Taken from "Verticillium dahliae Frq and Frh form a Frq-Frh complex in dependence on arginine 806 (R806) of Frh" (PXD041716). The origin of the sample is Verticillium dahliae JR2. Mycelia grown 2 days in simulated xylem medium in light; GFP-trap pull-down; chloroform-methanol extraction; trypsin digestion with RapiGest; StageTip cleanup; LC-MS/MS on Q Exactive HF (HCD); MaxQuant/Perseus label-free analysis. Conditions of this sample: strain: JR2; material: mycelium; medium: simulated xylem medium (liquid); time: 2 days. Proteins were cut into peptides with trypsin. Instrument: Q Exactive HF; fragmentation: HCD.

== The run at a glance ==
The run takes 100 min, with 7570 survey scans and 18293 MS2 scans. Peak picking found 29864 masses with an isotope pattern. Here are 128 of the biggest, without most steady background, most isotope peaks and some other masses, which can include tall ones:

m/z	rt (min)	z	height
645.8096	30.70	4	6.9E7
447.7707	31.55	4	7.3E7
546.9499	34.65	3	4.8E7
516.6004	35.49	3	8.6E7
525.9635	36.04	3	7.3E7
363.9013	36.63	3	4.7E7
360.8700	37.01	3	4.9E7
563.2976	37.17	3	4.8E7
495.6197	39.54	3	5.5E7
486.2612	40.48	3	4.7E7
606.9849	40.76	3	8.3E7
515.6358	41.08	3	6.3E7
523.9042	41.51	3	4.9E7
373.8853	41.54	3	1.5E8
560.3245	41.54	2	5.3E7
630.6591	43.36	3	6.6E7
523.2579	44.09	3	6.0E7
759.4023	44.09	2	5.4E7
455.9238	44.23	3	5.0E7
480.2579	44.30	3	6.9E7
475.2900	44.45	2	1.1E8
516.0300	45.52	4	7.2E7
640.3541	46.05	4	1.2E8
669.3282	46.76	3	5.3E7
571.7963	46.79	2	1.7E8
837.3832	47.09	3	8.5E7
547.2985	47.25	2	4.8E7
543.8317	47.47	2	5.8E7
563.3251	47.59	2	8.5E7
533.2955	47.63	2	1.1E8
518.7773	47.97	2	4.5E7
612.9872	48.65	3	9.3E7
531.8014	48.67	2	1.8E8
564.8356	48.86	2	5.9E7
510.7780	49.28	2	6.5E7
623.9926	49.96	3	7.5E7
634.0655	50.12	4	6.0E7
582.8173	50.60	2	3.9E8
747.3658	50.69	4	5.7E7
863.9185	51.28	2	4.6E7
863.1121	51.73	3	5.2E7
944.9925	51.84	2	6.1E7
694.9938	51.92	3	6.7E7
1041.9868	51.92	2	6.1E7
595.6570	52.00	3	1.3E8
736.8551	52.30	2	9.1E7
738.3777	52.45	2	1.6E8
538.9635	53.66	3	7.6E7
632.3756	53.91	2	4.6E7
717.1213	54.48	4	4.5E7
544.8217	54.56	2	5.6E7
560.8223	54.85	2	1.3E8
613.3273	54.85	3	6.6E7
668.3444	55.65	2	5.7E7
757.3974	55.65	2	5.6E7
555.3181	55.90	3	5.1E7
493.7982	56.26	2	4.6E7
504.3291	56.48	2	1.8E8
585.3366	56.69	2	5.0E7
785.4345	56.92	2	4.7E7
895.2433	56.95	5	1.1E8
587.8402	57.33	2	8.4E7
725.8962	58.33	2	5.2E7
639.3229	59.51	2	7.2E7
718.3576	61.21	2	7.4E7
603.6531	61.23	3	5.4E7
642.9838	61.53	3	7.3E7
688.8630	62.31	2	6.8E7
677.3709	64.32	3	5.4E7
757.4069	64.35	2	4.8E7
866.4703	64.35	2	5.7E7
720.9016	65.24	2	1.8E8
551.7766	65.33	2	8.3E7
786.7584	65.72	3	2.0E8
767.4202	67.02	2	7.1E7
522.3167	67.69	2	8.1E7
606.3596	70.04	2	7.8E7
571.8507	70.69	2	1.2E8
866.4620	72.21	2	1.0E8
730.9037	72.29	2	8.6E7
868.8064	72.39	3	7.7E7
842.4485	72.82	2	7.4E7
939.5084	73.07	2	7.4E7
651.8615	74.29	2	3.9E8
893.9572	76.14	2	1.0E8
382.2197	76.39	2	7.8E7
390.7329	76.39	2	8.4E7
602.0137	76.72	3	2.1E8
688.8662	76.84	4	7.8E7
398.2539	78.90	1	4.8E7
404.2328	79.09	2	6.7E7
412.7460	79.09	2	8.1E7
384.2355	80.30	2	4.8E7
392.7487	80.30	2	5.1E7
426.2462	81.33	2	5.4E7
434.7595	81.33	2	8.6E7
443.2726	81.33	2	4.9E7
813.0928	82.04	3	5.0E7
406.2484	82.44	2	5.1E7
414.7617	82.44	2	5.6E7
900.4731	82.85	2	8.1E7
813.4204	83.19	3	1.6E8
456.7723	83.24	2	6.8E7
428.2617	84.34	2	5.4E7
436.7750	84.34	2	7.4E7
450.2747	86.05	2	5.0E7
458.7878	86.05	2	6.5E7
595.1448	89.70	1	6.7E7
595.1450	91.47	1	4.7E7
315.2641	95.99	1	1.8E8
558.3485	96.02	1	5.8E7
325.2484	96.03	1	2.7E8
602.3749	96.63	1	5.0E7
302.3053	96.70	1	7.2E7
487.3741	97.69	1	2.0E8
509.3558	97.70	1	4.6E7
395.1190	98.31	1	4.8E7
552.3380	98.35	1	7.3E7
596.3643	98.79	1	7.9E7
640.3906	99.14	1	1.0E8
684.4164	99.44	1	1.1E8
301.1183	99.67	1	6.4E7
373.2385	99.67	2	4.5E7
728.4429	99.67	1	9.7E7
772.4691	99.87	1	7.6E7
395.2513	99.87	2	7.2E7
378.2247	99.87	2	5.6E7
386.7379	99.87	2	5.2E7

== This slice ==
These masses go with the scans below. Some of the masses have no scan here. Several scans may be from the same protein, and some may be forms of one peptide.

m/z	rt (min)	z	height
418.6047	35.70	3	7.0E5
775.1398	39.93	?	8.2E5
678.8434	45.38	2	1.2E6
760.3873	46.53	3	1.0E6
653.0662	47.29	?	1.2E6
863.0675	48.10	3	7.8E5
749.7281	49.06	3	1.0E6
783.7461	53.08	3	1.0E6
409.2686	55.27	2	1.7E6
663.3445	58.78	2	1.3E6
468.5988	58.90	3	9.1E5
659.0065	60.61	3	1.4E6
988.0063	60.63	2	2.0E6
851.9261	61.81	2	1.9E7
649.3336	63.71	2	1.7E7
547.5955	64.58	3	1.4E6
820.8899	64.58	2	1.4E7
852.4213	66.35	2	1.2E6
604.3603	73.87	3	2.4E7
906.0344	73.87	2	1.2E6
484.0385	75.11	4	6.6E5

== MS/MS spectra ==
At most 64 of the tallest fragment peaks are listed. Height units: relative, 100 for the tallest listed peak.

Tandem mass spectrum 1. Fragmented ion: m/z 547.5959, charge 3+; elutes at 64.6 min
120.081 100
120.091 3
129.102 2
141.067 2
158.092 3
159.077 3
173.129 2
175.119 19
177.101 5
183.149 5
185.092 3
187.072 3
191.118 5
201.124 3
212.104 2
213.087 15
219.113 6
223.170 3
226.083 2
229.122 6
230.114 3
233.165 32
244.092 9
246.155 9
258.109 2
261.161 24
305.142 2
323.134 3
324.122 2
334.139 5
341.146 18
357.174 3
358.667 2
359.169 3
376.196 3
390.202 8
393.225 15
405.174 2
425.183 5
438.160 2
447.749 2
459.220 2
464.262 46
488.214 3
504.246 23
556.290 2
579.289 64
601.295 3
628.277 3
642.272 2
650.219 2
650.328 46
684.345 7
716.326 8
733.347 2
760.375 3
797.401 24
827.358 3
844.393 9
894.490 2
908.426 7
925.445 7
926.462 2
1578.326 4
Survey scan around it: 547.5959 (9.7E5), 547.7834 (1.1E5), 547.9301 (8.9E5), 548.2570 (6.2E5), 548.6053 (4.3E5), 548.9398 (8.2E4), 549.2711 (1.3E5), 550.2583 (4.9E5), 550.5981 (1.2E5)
Peaks accounted for: 175.119 (y1 +R); 246.155 (y2 +A); 393.225 (y3 +F); 464.262 (y4 +A); 579.289 (y5 +D); 650.328 (y6 +A); 797.401 (y7 +F); 925.445 (y8 +Q); 261.161 (b2 +FL); 390.202 (b3 +E); 504.246 (b4 +N); 601.295 (b5 +P); 716.326 (b6 +D); 844.393 (b7 +Q); 158.092 (y1-NH3); 376.196 (y3-NH3); 908.426 (y8-NH3); 827.358 (b7-NH3); 233.165 (a2); 159.077 (internal AD-CO); 185.092 (internal PD-CO); 187.072 (internal AD); 191.118 (internal FA-CO); 212.104 (internal NP); 213.087 (internal PD); 219.113 (internal FA); 226.083 (internal EN-H2O); 244.092 (internal EN); 258.109 (internal ADA); 323.134 (internal ENP-H2O); 334.139 (internal FAD); 341.146 (internal ENP); 405.174 (internal FADA); 488.214 (internal PDQF); 120.081 (F immonium)
Top hit: FLENPDQFADAFAR
Match confidence: 99%
Source protein: Catalase-peroxidase (katG, A0A2J8CR15)

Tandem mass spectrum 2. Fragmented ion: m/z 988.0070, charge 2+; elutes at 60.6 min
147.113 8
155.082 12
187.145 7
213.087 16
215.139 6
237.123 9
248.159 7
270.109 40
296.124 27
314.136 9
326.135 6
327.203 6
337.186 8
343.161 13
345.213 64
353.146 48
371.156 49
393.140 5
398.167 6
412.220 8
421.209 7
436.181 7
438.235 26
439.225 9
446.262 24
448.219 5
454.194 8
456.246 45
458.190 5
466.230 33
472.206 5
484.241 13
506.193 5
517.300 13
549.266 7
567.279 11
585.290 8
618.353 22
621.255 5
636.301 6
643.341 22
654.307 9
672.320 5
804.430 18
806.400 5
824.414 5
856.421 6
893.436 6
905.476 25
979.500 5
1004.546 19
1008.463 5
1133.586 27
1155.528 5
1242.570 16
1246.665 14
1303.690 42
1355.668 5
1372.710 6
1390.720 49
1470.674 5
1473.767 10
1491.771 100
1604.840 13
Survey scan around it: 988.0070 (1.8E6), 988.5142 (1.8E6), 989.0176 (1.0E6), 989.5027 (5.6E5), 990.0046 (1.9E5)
Peaks accounted for: 147.113 (y1 +K); 248.159 (y2 +T); 345.213 (y3 +P); 446.262 (y4 +T); 517.300 (y5 +A); 618.353 (y6 +T); 804.430 (y7 +W); 905.476 (y8 +T); 1004.546 (y9 +V); 1133.586 (y10 +E); 1246.665 (y11 +L); 1303.690 (y12 +G); 1390.720 (y13 +S); 1491.771 (y14 +T); 1604.840 (y15 +I); 155.082 (b2 +GP); 270.109 (b3 +D); 371.156 (b4 +T); 484.241 (b5 +I); 585.290 (b6 +T); 672.320 (b7 +S); 327.203 (y3-H2O); 643.341 (y12-H2O^2); 1372.710 (y13-H2O); 1473.767 (y14-H2O); 353.146 (b4-H2O); 466.230 (b5-H2O); 567.279 (b6-H2O); 654.307 (b7-H2O); 824.414 (b9-H2O); 343.161 (a4); 456.246 (a5); 979.500 (precursor-NH3^2); 187.145 (internal TI-CO); 213.087 (internal PD); 215.139 (internal TI); 296.124 (internal PDT-H2O); 314.136 (internal PDT)
Top hit: GPDTITSGLEVTWTATPTK
Match confidence: 99%
Source protein: Catalase-peroxidase (katG, A0A2J8CR15)

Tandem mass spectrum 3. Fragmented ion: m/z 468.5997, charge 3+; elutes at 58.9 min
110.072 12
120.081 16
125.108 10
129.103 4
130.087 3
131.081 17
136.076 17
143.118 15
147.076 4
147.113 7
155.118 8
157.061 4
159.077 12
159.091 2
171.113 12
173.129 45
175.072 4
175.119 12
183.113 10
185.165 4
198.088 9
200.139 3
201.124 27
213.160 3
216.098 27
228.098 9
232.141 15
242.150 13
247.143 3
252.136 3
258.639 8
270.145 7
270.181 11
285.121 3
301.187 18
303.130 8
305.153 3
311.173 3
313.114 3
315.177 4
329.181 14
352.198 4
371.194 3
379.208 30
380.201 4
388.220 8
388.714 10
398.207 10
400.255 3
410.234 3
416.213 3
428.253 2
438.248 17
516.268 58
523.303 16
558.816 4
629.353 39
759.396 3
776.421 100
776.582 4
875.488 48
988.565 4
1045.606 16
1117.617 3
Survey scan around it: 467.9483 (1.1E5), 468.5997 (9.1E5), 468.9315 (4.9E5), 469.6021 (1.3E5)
Peaks accounted for: 175.119 (y1 +R); 232.141 (y2 +G); 379.208 (y3 +F); 516.268 (y4 +H); 258.639 (y4^2); 629.353 (y5 +L); 315.177 (y5^2); 776.421 (y6 +F); 388.714 (y6^2); 875.488 (y7 +V); 438.248 (y7^2); 988.565 (y8 +L); 1045.606 (y9 +G); 523.303 (y9^2); 558.816 (y10^2 +A); 201.124 (b2 +LS); 416.213 (b5 +SAG); 759.396 (y6-NH3); 380.201 (y6-NH3^2); 183.113 (b2-H2O); 270.145 (b3-H2O); 398.207 (b5-H2O); 173.129 (a2); 388.220 (a5); 131.081 (internal SA-CO); 143.118 (internal GL-CO); 147.076 (internal SS-CO); 157.061 (internal SS-H2O); 159.077 (internal SA); 171.113 (internal GL); 175.072 (internal SS); 185.165 (internal LV-CO); 198.088 (internal SAG-H2O); 213.160 (internal LV); 216.098 (internal SAG); 242.150 (internal AGL); 247.143 (internal VF); 270.181 (internal GLV); 303.130 (internal SSAG); 329.181 (internal SAGL); 110.072 (H immonium); 120.081 (F immonium)
Top hit: LSSAGLVFLHFGR
Match confidence: 99%
Source protein: Uncharacterized protein (VDGE_00101, A0A366NF40)

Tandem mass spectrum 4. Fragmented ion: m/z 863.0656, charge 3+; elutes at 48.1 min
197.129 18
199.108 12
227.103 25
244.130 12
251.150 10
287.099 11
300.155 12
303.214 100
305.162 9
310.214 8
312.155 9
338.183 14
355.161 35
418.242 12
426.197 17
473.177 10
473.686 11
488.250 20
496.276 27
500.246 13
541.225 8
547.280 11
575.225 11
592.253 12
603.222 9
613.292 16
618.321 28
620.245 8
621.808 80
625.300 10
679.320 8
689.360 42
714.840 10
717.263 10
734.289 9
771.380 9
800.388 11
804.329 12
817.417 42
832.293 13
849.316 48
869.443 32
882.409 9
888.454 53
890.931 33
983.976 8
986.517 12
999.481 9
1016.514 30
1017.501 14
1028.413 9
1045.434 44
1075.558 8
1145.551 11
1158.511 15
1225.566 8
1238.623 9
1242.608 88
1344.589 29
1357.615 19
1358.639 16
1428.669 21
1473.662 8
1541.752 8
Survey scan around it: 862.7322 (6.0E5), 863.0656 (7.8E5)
Peaks accounted for: 303.214 (y2 +KR); 418.242 (y3 +D); 547.280 (y4 +E); 618.321 (y5 +A); 689.360 (y6 +A); 817.417 (y7 +Q); 888.454 (y8 +A); 1016.514 (y9 +Q); 1145.551 (y10 +E); 1242.608 (y11 +P); 621.808 (y11^2); 679.320 (y12^2 +D); 1428.669 (y13 +A); 714.840 (y13^2); 1541.752 (y14 +I); 771.380 (y14^2); 869.443 (y16^2 +PV); 983.976 (y18^2 +ND); 620.245 (b5); 734.289 (b6 +N); 849.316 (b7 +D); 1045.434 (b9 +PV); 1158.511 (b10 +I); 1344.589 (b12 +AD); 800.388 (y7-NH3); 999.481 (y9-NH3); 500.246 (y9-NH3^2); 613.292 (y11-NH3^2); 603.222 (b5-NH3); 717.263 (b6-NH3); 832.293 (b7-NH3); 1028.413 (b9-NH3); 592.253 (a5); 197.129 (internal PV); 199.108 (internal PE-CO); 227.103 (internal PE); 244.130 (internal DK); 287.099 (internal N(deam)GN); 300.155 (internal IAD); 310.214 (internal PVI); 312.155 (internal DPV); 355.161 (internal PEQ); 426.197 (internal NDPV); 473.177 (internal N(deam)GNW); 496.276 (internal PVIAD)
Top hit: FN(deam)GNWNDPVIADPEQAQAAEDKR as its M+1 isotope
Match confidence: 85%
Other candidates: other - 15%
Source protein: Uncharacterized protein (VDGE_00101, A0A366NF40)

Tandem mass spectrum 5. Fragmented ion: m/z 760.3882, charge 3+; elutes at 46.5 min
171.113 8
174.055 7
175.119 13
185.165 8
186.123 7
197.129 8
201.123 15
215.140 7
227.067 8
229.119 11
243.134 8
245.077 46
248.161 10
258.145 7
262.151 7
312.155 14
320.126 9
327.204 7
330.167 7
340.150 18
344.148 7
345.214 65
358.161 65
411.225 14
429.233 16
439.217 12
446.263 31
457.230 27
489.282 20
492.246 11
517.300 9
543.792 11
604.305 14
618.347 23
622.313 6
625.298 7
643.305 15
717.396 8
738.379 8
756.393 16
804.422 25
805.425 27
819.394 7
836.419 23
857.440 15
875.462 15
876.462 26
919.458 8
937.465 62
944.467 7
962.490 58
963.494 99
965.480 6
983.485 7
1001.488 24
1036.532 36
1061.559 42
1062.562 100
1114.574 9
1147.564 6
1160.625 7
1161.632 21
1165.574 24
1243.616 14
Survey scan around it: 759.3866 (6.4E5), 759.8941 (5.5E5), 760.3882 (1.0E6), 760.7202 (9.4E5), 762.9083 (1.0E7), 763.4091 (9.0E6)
Relative to scan 2, this peptide measures about 304.14 Da heavier. Shared peaks include that scan's y2, y3, y4, y5 and y6.
Peaks accounted for: 248.161 (y2 +TK); 345.214 (y3 +P); 446.263 (y4 +T); 517.300 (y5 +A); 618.347 (y6 +T); 836.419 (y7 +W(diox)); 937.465 (y8 +T); 1036.532 (y9 +V); 1165.574 (y10 +E); 643.305 (b7); 756.393 (b8 +I); 857.440 (b9 +T); 944.467 (b10 +S); 1001.488 (b11 +G); 1114.574 (b12 +L); 1243.616 (b13 +E); 622.313 (b13^2); 327.204 (y3-H2O); 429.233 (y4-NH3); 819.394 (y7-NH3); 919.458 (y8-H2O); 1147.564 (y10-H2O); 625.298 (b7-H2O); 738.379 (b8-H2O); 983.485 (b11-H2O); 492.246 (b11-H2O^2); 258.145 (internal SGL); 312.155 (internal DTI-H2O); 330.167 (internal DTI)
Top hit: SGKGPDTITSGLEVTW(diox)TATPTK
Match confidence: 90%
Source protein: Catalase-peroxidase (katG, A0A2J8CR15)

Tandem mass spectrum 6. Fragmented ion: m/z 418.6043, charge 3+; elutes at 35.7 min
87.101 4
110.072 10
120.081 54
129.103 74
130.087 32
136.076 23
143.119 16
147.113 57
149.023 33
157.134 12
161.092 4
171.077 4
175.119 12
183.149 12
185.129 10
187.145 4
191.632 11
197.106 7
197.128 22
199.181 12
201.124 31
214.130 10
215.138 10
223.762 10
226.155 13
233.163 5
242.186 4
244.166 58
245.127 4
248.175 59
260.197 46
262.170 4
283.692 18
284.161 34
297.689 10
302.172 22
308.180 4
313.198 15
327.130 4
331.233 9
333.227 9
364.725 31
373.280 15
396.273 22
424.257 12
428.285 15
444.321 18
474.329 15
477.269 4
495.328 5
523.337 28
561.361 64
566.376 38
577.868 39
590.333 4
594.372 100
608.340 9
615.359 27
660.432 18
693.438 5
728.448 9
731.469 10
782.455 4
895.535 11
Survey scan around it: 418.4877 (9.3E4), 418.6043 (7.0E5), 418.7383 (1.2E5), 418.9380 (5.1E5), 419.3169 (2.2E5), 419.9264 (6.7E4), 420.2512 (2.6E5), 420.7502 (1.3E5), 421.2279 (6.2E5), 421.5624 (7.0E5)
Peaks accounted for: 147.113 (y1 +K); 260.197 (y2 +L); 373.280 (y3 +L); 187.145 (y3^2); 474.329 (y4 +T); 561.361 (y5 +S); 660.432 (y6 +V); 731.469 (y7 +A); 577.868 (y11^2); 313.198 (b3 +VGR); 523.337 (b5 +PI); 262.170 (b5^2); 594.372 (b6 +A); 297.689 (b6^2); 693.438 (b7 +V); 130.087 (y1-NH3); 242.186 (y2-H2O); 129.103 (a2); 566.376 (a6); 157.134 (internal IA-CO); 185.129 (internal IA); 197.128 (internal TL-H2O); 214.130 (internal GR); 215.138 (internal TL); 284.161 (internal STL-H2O); 302.172 (internal STL)
Top hit: VGRPIAVSTLLK
Match confidence: 99%
Source protein: Sister chromatid cohesion protein PDS5 (VDGE_05821, A0A444RZ72)

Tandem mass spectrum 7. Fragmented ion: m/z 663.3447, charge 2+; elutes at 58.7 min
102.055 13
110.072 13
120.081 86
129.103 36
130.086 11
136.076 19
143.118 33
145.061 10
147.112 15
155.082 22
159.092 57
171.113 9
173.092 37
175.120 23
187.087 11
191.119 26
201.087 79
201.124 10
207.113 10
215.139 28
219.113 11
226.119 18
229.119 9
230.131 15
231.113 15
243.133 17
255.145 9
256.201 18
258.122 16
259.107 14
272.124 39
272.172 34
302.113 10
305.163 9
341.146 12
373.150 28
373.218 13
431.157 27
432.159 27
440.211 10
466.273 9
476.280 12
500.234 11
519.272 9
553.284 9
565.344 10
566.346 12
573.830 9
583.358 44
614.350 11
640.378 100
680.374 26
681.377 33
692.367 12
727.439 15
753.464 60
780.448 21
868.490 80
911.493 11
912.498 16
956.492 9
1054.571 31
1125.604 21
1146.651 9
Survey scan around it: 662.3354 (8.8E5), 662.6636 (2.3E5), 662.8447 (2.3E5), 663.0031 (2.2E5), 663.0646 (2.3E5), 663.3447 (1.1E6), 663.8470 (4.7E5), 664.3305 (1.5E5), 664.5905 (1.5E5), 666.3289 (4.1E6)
Peaks accounted for: 175.120 (y1 +R); 272.172 (y2 +P); 373.218 (y3 +T); 583.358 (y5 +PL); 640.378 (y6 +G); 753.464 (y7 +L); 868.490 (y8 +D); 1054.571 (y9 +W); 1125.604 (y10 +A); 201.087 (b2 +AE); 272.124 (b3 +A); 255.145 (y2-NH3); 565.344 (y5-H2O); 519.272 (y9-NH3^2); 173.092 (a2); 143.118 (internal LG-CO); 155.082 (internal GP); 171.113 (internal LG); 201.124 (internal DL-CO); 215.139 (internal LT); 229.119 (internal DL); 230.131 (internal AW-CO); 258.122 (internal AW); 302.113 (internal WD); 373.150 (internal AWD); 102.055 (E immonium); 159.092 (W immonium)
Top hit: AEAWDLGPLTPR
Match confidence: 99%
Source protein: KOW domain-containing protein (BJF96_g310, A0A366P4A3)

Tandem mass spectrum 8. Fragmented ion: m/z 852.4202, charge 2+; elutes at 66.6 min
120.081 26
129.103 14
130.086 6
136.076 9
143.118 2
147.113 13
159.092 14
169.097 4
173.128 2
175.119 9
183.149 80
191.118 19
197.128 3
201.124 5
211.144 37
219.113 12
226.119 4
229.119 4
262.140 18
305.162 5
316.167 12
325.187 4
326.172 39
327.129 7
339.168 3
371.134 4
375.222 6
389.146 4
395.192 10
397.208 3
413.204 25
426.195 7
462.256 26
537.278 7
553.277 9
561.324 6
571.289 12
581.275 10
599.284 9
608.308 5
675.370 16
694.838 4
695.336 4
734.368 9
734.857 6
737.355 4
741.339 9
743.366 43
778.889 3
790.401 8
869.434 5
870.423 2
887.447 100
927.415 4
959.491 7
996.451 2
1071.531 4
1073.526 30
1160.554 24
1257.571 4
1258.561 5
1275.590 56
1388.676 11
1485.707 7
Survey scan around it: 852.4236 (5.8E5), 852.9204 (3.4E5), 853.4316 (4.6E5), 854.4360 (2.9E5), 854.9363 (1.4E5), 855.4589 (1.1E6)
Peaks accounted for: 147.113 (y1 +K); 262.140 (y2 +D); 375.222 (y3 +L); 462.256 (y4 +S); 561.324 (y5 +V); 675.370 (y6 +N); 790.401 (y7 +D); 887.447 (y8 +P); 1073.526 (y9 +W); 1160.554 (y10 +S); 1275.590 (y11 +N(deam)); 1388.676 (y12 +L); 694.838 (y12^2); 1485.707 (y13 +P); 743.366 (y13^2); 778.889 (y14^2 +A); 219.113 (b2 +FA); 316.167 (b3 +P); 129.103 (y1-H2O); 130.086 (y1-NH3); 869.434 (y8-H2O); 870.423 (y8-NH3); 1257.571 (y11-H2O); 1258.561 (y11-NH3); 734.368 (y13-H2O^2); 734.857 (y13-NH3^2); 191.118 (a2); 169.097 (internal AP); 173.128 (internal SL-CO); 183.149 (internal PL-CO); 201.124 (internal SL); 211.144 (internal PL); 229.119 (internal LN(deam)); 326.172 (internal PLN(deam)); 327.129 (internal PDN); 371.134 (internal N(deam)SW-H2O); 389.146 (internal N(deam)SW); 397.208 (internal APLN(deam)); 413.204 (internal PLN(deam)S); 599.284 (internal PLN(deam)SW); 120.081 (F immonium); 159.092 (W immonium); 695.336 (y12^2 M+1)
Top hit: FAPLN(deam)SWPDNVSLDK
Match confidence: 99%
Source protein: Catalase-peroxidase (katG, A0A2J8CR15)

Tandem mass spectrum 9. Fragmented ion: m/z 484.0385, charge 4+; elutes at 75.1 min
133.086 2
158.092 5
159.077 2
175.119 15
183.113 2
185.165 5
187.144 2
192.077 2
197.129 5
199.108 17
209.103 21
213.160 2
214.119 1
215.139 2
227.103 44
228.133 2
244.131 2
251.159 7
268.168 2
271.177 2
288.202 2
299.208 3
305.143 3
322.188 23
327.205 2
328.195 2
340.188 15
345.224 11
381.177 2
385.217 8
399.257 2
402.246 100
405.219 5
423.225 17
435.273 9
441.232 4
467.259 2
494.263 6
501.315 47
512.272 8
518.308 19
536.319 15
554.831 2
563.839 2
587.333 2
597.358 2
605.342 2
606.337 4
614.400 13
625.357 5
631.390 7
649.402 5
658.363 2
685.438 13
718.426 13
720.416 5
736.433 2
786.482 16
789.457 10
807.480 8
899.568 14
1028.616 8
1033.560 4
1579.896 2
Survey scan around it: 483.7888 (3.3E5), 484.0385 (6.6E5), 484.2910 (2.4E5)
Peaks accounted for: 175.119 (y1 +R); 288.202 (y2 +L); 345.224 (y3 +G); 402.246 (y4 +G); 501.315 (y5 +V); 251.159 (y5^2); 614.400 (y6 +L); 685.438 (y7 +A); 786.482 (y8 +T); 899.568 (y9 +L); 1028.616 (y10 +E); 209.103 (b2 +AH); 322.188 (b3 +L); 435.273 (b4 +L); 536.319 (b5 +T); 649.402 (b6 +L); 736.433 (b7 +S); 807.480 (b8 +A); 1033.560 (b10 +PE); 158.092 (y1-NH3); 271.177 (y2-NH3); 328.195 (y3-NH3); 385.217 (y4-NH3); 518.308 (b5-H2O); 631.390 (b6-H2O); 718.426 (b7-H2O); 789.457 (b8-H2O); 159.077 (internal SA); 185.165 (internal LV-CO); 187.144 (internal LT-CO); 197.129 (internal LT-H2O); 199.108 (internal PE-CO); 213.160 (internal LV); 214.119 (internal VGG); 215.139 (internal LT); 227.103 (internal PE); 228.133 (internal GGL); 327.205 (internal LVGG); 340.188 (internal PEL); 399.257 (internal LTAL); 441.232 (internal PELT); 512.272 (internal PELTA); 625.357 (internal PELTAL)
Top hit: AHLLTLSAPELTALVGGLR as its M+1 isotope
Match confidence: 99%
Source protein: Catalase-peroxidase (katG, A0A2J8CR15)

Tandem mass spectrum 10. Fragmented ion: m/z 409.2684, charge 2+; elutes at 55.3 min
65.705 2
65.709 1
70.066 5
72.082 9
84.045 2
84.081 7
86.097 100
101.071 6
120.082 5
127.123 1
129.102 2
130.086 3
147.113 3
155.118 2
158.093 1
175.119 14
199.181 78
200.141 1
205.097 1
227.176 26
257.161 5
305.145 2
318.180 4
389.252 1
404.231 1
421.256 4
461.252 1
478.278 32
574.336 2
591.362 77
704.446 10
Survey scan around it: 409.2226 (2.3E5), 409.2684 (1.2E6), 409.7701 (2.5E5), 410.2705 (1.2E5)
Peaks accounted for: no assignments
Top hit: no reliable match

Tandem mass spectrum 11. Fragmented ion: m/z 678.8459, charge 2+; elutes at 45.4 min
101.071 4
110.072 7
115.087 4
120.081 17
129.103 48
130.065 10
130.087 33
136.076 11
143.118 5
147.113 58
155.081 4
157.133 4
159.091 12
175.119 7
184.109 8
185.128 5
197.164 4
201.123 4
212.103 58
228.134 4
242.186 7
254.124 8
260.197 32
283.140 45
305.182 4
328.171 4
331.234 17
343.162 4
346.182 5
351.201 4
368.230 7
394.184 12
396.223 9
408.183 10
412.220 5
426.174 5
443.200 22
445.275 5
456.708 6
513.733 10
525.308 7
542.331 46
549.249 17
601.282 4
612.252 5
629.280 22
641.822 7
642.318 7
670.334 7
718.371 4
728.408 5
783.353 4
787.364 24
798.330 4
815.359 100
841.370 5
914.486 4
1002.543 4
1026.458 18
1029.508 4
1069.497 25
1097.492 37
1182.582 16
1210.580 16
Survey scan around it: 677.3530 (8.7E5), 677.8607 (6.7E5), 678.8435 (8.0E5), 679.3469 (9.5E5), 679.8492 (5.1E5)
Peaks accounted for: 147.113 (y1 +K); 260.197 (y2 +L); 331.234 (y3 +A); 445.275 (y4 +N); 542.331 (y5 +P); 728.408 (y6 +W); 914.486 (y7 +W); 1029.508 (y8 +D); 328.171 (b2 +(cam)-NR); 443.200 (b3 +D); 629.280 (b4 +W); 815.359 (b5 +W); 408.183 (b5^2); 456.708 (b6^2 +P); 1026.458 (b7 +N); 513.733 (b7^2); 1097.492 (b8 +A); 549.249 (b8^2); 1210.580 (b9 +L); 129.103 (y1-H2O); 130.087 (y1-NH3); 242.186 (y2-H2O); 525.308 (y5-NH3); 426.174 (b3-NH3); 612.252 (b4-NH3); 798.330 (b5-NH3); 601.282 (a4); 787.364 (a5); 1069.497 (a8); 1182.582 (a9); 670.334 (precursor-NH3^2); 157.133 (internal AL-CO); 184.109 (internal PN-CO); 185.128 (internal AL); 212.103 (internal PN); 283.140 (internal PNA); 396.223 (internal PNAL); 159.091 (W immonium)
Top hit: (cam)-NRDWWPNALK
Match confidence: 70%
Other candidates: other - 30%
Source protein: Catalase-peroxidase (katG, A0A2J8CR15), if the peptide is right

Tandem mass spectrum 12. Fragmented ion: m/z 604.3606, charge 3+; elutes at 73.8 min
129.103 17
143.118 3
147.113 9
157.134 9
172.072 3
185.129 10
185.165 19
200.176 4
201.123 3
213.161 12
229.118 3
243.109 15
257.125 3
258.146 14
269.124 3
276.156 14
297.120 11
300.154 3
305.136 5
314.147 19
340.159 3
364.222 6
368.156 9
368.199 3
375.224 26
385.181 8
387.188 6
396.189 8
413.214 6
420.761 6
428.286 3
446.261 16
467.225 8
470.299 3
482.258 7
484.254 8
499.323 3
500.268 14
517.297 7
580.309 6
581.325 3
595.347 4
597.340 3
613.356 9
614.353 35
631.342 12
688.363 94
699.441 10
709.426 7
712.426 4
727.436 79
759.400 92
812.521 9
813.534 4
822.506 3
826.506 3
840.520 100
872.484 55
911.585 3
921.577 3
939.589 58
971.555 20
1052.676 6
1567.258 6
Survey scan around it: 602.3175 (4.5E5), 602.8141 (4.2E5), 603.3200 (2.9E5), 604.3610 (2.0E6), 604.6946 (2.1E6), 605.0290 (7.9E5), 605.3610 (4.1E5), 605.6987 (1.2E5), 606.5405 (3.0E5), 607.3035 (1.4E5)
Peaks accounted for: 147.113 (y1 +K); 276.156 (y2 +E); 375.224 (y3 +V); 446.261 (y4 +A); 517.297 (y5 +A); 631.342 (y6 +N); 688.363 (y7 +G); 759.400 (y8 +A); 872.484 (y9 +L); 971.555 (y10 +V); 428.286 (b4); 499.323 (b5 +A); 614.353 (b6 +D); 727.436 (b7 +L); 364.222 (b7^2); 840.520 (b8 +I); 420.761 (b8^2); 939.589 (b9 +V); 470.299 (b9^2); 1052.676 (b10 +L); 129.103 (y1-H2O); 258.146 (y2-H2O); 500.268 (y5-NH3); 709.426 (b7-H2O); 822.506 (b8-H2O); 921.577 (b9-H2O); 200.176 (a2); 699.441 (a7); 812.521 (a8); 157.134 (internal LA-CO); 172.072 (internal GN); 185.129 (internal LA); 185.165 (internal IV-CO); 201.123 (internal SL); 213.161 (internal IV); 229.118 (internal DL); 243.109 (internal AGN); 257.125 (internal NAA); 300.154 (internal LAD); 314.147 (internal AGNA); 387.188 (internal SLAD)
Top hit: KVSLADLIVLAGNAAVEK
Match confidence: 99%
Source protein: Catalase-peroxidase (katG, A0A2J8CR15)

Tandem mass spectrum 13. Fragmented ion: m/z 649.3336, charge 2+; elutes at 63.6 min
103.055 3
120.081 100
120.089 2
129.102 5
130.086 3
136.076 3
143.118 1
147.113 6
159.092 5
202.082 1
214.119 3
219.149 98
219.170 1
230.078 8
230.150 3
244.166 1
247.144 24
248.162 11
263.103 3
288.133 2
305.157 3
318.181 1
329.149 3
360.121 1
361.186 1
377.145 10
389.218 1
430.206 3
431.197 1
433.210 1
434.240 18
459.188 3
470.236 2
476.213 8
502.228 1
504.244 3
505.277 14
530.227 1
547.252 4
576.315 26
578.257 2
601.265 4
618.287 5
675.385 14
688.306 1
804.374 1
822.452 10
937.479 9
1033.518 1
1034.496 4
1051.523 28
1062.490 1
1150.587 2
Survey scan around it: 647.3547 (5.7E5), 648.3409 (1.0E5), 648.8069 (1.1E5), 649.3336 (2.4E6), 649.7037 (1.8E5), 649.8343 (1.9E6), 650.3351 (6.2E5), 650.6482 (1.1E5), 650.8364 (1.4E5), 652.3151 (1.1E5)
Peaks accounted for: 147.113 (y1 +K); 248.162 (y2 +T); 434.240 (y3 +W); 505.277 (y4 +A); 576.315 (y5 +A); 675.385 (y6 +V); 822.452 (y7 +F); 937.479 (y8 +D); 1051.523 (y9 +N); 1150.587 (y10 +V); 247.144 (b2 +FV); 361.186 (b3 +N); 476.213 (b4 +D); 129.102 (y1-H2O); 130.086 (y1-NH3); 230.150 (y2-H2O); 1033.518 (y9-H2O); 1034.496 (y9-NH3); 459.188 (b4-NH3); 219.149 (a2); 202.082 (internal ND-CO); 214.119 (internal VN); 230.078 (internal ND); 263.103 (internal DF); 288.133 (internal WT); 318.181 (internal FVA); 377.145 (internal NDF); 389.218 (internal FVAA); 430.206 (internal AAWT); 433.210 (internal DFVA); 120.081 (F immonium); 159.092 (W immonium)
Top hit: FVNDFVAAWTK
Match confidence: 99%
Source protein: Catalase-peroxidase (katG, A0A2J8CR15)

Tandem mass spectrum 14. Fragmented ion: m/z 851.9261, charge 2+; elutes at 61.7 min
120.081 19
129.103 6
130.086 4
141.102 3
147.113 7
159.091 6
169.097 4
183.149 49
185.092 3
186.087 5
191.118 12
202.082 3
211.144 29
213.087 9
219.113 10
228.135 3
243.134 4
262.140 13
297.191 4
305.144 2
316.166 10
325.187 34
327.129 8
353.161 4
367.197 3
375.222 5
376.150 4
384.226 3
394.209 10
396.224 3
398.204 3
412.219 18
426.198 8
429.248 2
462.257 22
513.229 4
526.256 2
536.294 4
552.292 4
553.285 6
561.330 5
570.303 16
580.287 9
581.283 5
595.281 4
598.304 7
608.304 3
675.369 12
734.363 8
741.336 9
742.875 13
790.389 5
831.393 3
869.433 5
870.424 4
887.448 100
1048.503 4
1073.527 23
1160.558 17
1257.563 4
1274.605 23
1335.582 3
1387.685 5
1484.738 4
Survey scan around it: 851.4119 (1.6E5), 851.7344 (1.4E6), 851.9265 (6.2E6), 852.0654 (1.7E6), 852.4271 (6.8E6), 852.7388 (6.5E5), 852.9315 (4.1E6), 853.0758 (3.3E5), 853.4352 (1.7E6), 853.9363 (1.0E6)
Relative to scan 8, this peptide measures about 0.99 Da lighter. Shared peaks include scan 8's y3, y4, y5, y6, y7, y8, y9 and y10. Shifted by that mass, divided by the ion's charge: that scan's y11 to 1274.605, y12 to 1387.685, y13 to 1484.738, y13^2 to 742.875.
Peaks accounted for: 147.113 (y1 +K); 262.140 (y2 +D); 375.222 (y3 +L); 462.257 (y4 +S); 561.330 (y5 +V); 675.369 (y6 +N); 790.389 (y7 +D); 887.448 (y8 +P); 1073.527 (y9 +W); 1160.558 (y10 +S); 1274.605 (y11 +N); 1387.685 (y12 +L); 1484.738 (y13 +P); 742.875 (y13^2); 219.113 (b2 +FA); 316.166 (b3 +P); 429.248 (b4 +L); 129.103 (y1-H2O); 130.086 (y1-NH3); 869.433 (y8-H2O); 870.424 (y8-NH3); 1257.563 (y11-NH3); 734.363 (y13-NH3^2); 191.118 (a2); 141.102 (internal AP-CO); 169.097 (internal AP); 183.149 (internal PL-CO); 185.092 (internal PD-CO); 202.082 (internal NS); 211.144 (internal PL); 213.087 (internal PD); 228.135 (internal LN); 325.187 (internal PLN); 327.129 (internal PDN); 396.224 (internal APLN); 412.219 (internal PLNS); 426.198 (internal PDNV); 513.229 (internal PDNVS); 120.081 (F immonium); 159.091 (W immonium)
Top hit: FAPLNSWPDNVSLDK
Match confidence: 99%
Source protein: Catalase-peroxidase (katG, A0A2J8CR15)

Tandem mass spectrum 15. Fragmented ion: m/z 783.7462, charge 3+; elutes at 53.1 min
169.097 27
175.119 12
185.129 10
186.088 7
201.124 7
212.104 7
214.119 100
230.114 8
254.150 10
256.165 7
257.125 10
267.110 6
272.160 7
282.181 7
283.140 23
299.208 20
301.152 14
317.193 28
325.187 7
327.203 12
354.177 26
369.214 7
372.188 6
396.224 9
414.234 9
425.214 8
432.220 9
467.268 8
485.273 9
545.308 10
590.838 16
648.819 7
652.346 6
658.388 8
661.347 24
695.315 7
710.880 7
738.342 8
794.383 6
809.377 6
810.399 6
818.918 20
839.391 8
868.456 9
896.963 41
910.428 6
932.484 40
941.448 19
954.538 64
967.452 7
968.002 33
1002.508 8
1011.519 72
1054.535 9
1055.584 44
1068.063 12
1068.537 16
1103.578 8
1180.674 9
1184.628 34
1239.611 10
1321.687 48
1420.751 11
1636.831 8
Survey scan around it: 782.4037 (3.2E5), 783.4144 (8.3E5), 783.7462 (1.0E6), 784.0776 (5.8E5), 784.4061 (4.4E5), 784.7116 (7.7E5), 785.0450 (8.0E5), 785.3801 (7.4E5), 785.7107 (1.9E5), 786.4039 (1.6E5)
Peaks accounted for: 175.119 (y1 +R); 317.193 (y3 +AA); 432.220 (y4 +D); 545.308 (y5 +L); 658.388 (y6 +L); 954.538 (y9 +PAQ); 1055.584 (y10 +T); 1184.628 (y11 +E); 1321.687 (y12 +H); 661.347 (y12^2); 1420.751 (y13 +V); 710.880 (y13^2); 1636.831 (y15 +SE); 818.918 (y15^2); 868.456 (y16^2 +V); 896.963 (y17^2 +G); 932.484 (y18^2 +A); 968.002 (y19^2 +A); 1011.519 (y20^2 +S); 1068.063 (y21^2 +L); 1103.578 (y22^2 +A); 214.119 (b3 +AAA); 327.203 (b4 +L); 414.234 (b5 +S); 485.273 (b6 +A); 652.346 (y12-H2O^2); 810.399 (y15-NH3^2); 1002.508 (y20-H2O^2); 396.224 (b5-H2O); 299.208 (a4); 169.097 (internal PA); 185.129 (internal AL); 201.124 (internal LS); 212.104 (internal SAA-H2O); 230.114 (internal SAA); 254.150 (internal ALS-H2O); 256.165 (internal AAL); 267.110 (internal HE); 272.160 (internal ALS)
Top hit: AAALSAAGVSEVHETPAQLLDAAR as its M+1 isotope
Match confidence: 99%
Source protein: KOW domain-containing protein (BJF96_g310, A0A366P4A3)

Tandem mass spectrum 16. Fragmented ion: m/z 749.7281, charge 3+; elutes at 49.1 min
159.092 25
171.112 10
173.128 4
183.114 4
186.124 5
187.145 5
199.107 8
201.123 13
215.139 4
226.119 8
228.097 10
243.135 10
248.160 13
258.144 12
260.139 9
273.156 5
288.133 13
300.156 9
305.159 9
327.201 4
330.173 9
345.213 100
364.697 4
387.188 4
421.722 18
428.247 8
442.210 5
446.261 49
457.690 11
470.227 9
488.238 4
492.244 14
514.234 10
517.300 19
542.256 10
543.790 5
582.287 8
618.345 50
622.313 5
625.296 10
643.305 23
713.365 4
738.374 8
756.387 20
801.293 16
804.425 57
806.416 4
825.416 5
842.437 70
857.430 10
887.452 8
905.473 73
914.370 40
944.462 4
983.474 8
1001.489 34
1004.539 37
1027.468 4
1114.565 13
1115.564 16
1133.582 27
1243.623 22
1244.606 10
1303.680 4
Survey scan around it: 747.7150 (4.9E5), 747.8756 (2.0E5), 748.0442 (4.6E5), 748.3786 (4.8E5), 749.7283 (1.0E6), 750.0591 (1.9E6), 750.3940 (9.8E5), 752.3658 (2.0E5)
Compared with scan 5, the neutral mass is about 31.98 Da lighter. Shared peaks include scan 5's b12, b13, b13^2, y2, y3, y4, y5 and y6. Moved by the same mass: that scan's y7 to 804.425, y8 to 905.473, y9 to 1004.539, y10 to 1133.582.
Peaks accounted for: 248.160 (y2 +TK); 345.213 (y3 +P); 446.261 (y4 +T); 517.300 (y5 +A); 618.345 (y6 +T); 804.425 (y7 +W); 905.473 (y8 +T); 1004.539 (y9 +V); 1133.582 (y10 +E); 1303.680 (y12 +GL); 273.156 (b3 +SGK); 330.173 (b4 +G); 542.256 (b6 +PD); 643.305 (b7 +T); 756.387 (b8 +I); 857.430 (b9 +T); 944.462 (b10 +S); 1001.489 (b11 +G); 1114.565 (b12 +L); 1243.623 (b13 +E); 622.313 (b13^2); 327.201 (y3-H2O); 428.247 (y4-H2O); 1115.564 (y10-H2O); 625.296 (b7-H2O); 738.374 (b8-H2O); 983.474 (b11-H2O); 492.244 (b11-H2O^2); 713.365 (b15-H2O^2); 171.112 (internal GL); 173.128 (internal VT-CO); 183.114 (internal VT-H2O); 186.124 (internal GK); 187.145 (internal TI-CO); 199.107 (internal TP); 201.123 (internal VT); 215.139 (internal TI); 243.135 (internal LE); 258.144 (internal SGL); 260.139 (internal TW-CO); 288.133 (internal TW); 300.156 (internal GLE); 387.188 (internal SGLE); 159.092 (W immonium)
Top hit: SGKGPDTITSGLEVTWTATPTK
Match confidence: 90%
Source protein: Catalase-peroxidase (katG, A0A2J8CR15)

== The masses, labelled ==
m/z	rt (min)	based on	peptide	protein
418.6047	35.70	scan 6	VGRPIAVSTLLK	Sister chromatid cohesion protein PDS5 (A0A444RZ72)
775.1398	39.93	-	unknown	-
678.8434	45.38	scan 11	(cam)-NRDWWPNALK (uncertain)	katG, if the peptide is right
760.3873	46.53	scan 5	SGKGPDTITSGLEVTW(diox)TATPTK	katG
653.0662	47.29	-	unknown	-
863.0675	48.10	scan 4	FN(deam)GNWNDPVIADPEQAQAAEDKR as its M+1 isotope	Uncharacterized protein (A0A366NF40)
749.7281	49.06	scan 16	SGKGPDTITSGLEVTWTATPTK	katG
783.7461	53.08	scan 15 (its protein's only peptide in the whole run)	AAALSAAGVSEVHETPAQLLDAAR as its M+1 isotope	KOW domain-containing protein (A0A366P4A3) (rests on one peptide)
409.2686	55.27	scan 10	unknown	-
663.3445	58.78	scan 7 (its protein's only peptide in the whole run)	AEAWDLGPLTPR	KOW domain-containing protein (A0A366P4A3) (rests on one peptide)
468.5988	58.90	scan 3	LSSAGLVFLHFGR	Uncharacterized protein (A0A366NF40)
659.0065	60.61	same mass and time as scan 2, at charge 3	GPDTITSGLEVTWTATPTK	katG
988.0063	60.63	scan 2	GPDTITSGLEVTWTATPTK	katG
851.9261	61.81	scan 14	FAPLNSWPDNVSLDK	katG
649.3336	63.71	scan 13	FVNDFVAAWTK	katG
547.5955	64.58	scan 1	FLENPDQFADAFAR	katG
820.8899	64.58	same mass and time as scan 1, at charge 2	FLENPDQFADAFAR	katG
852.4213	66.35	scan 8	FAPLN(deam)SWPDNVSLDK	katG
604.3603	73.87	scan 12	KVSLADLIVLAGNAAVEK	katG
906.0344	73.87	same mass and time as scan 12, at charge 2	KVSLADLIVLAGNAAVEK	katG
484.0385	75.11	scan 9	AHLLTLSAPELTALVGGLR as its M+1 isotope	katG

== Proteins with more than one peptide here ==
- Scans 1, 2, 5, 8, 9, 12, 13, 14 and 16: 7 peptides of Catalase-peroxidase (katG, A0A2J8CR15). These scans cover residues 117-131, 318-339, 408-421, 547-564, 624-642 and 731-741 of its 762 residues. Scan 11 may belong here too.
- Scans 3 and 4: 2 peptides of Uncharacterized protein (VDGE_00101, A0A366NF40). These scans cover residues 92-104 and 173-195 of its 347 residues.
- Scans 7 and 15: 2 peptides of KOW domain-containing protein (BJF96_g310, A0A366P4A3). These scans cover residues 57-68 and 348-371 of its 380 residues.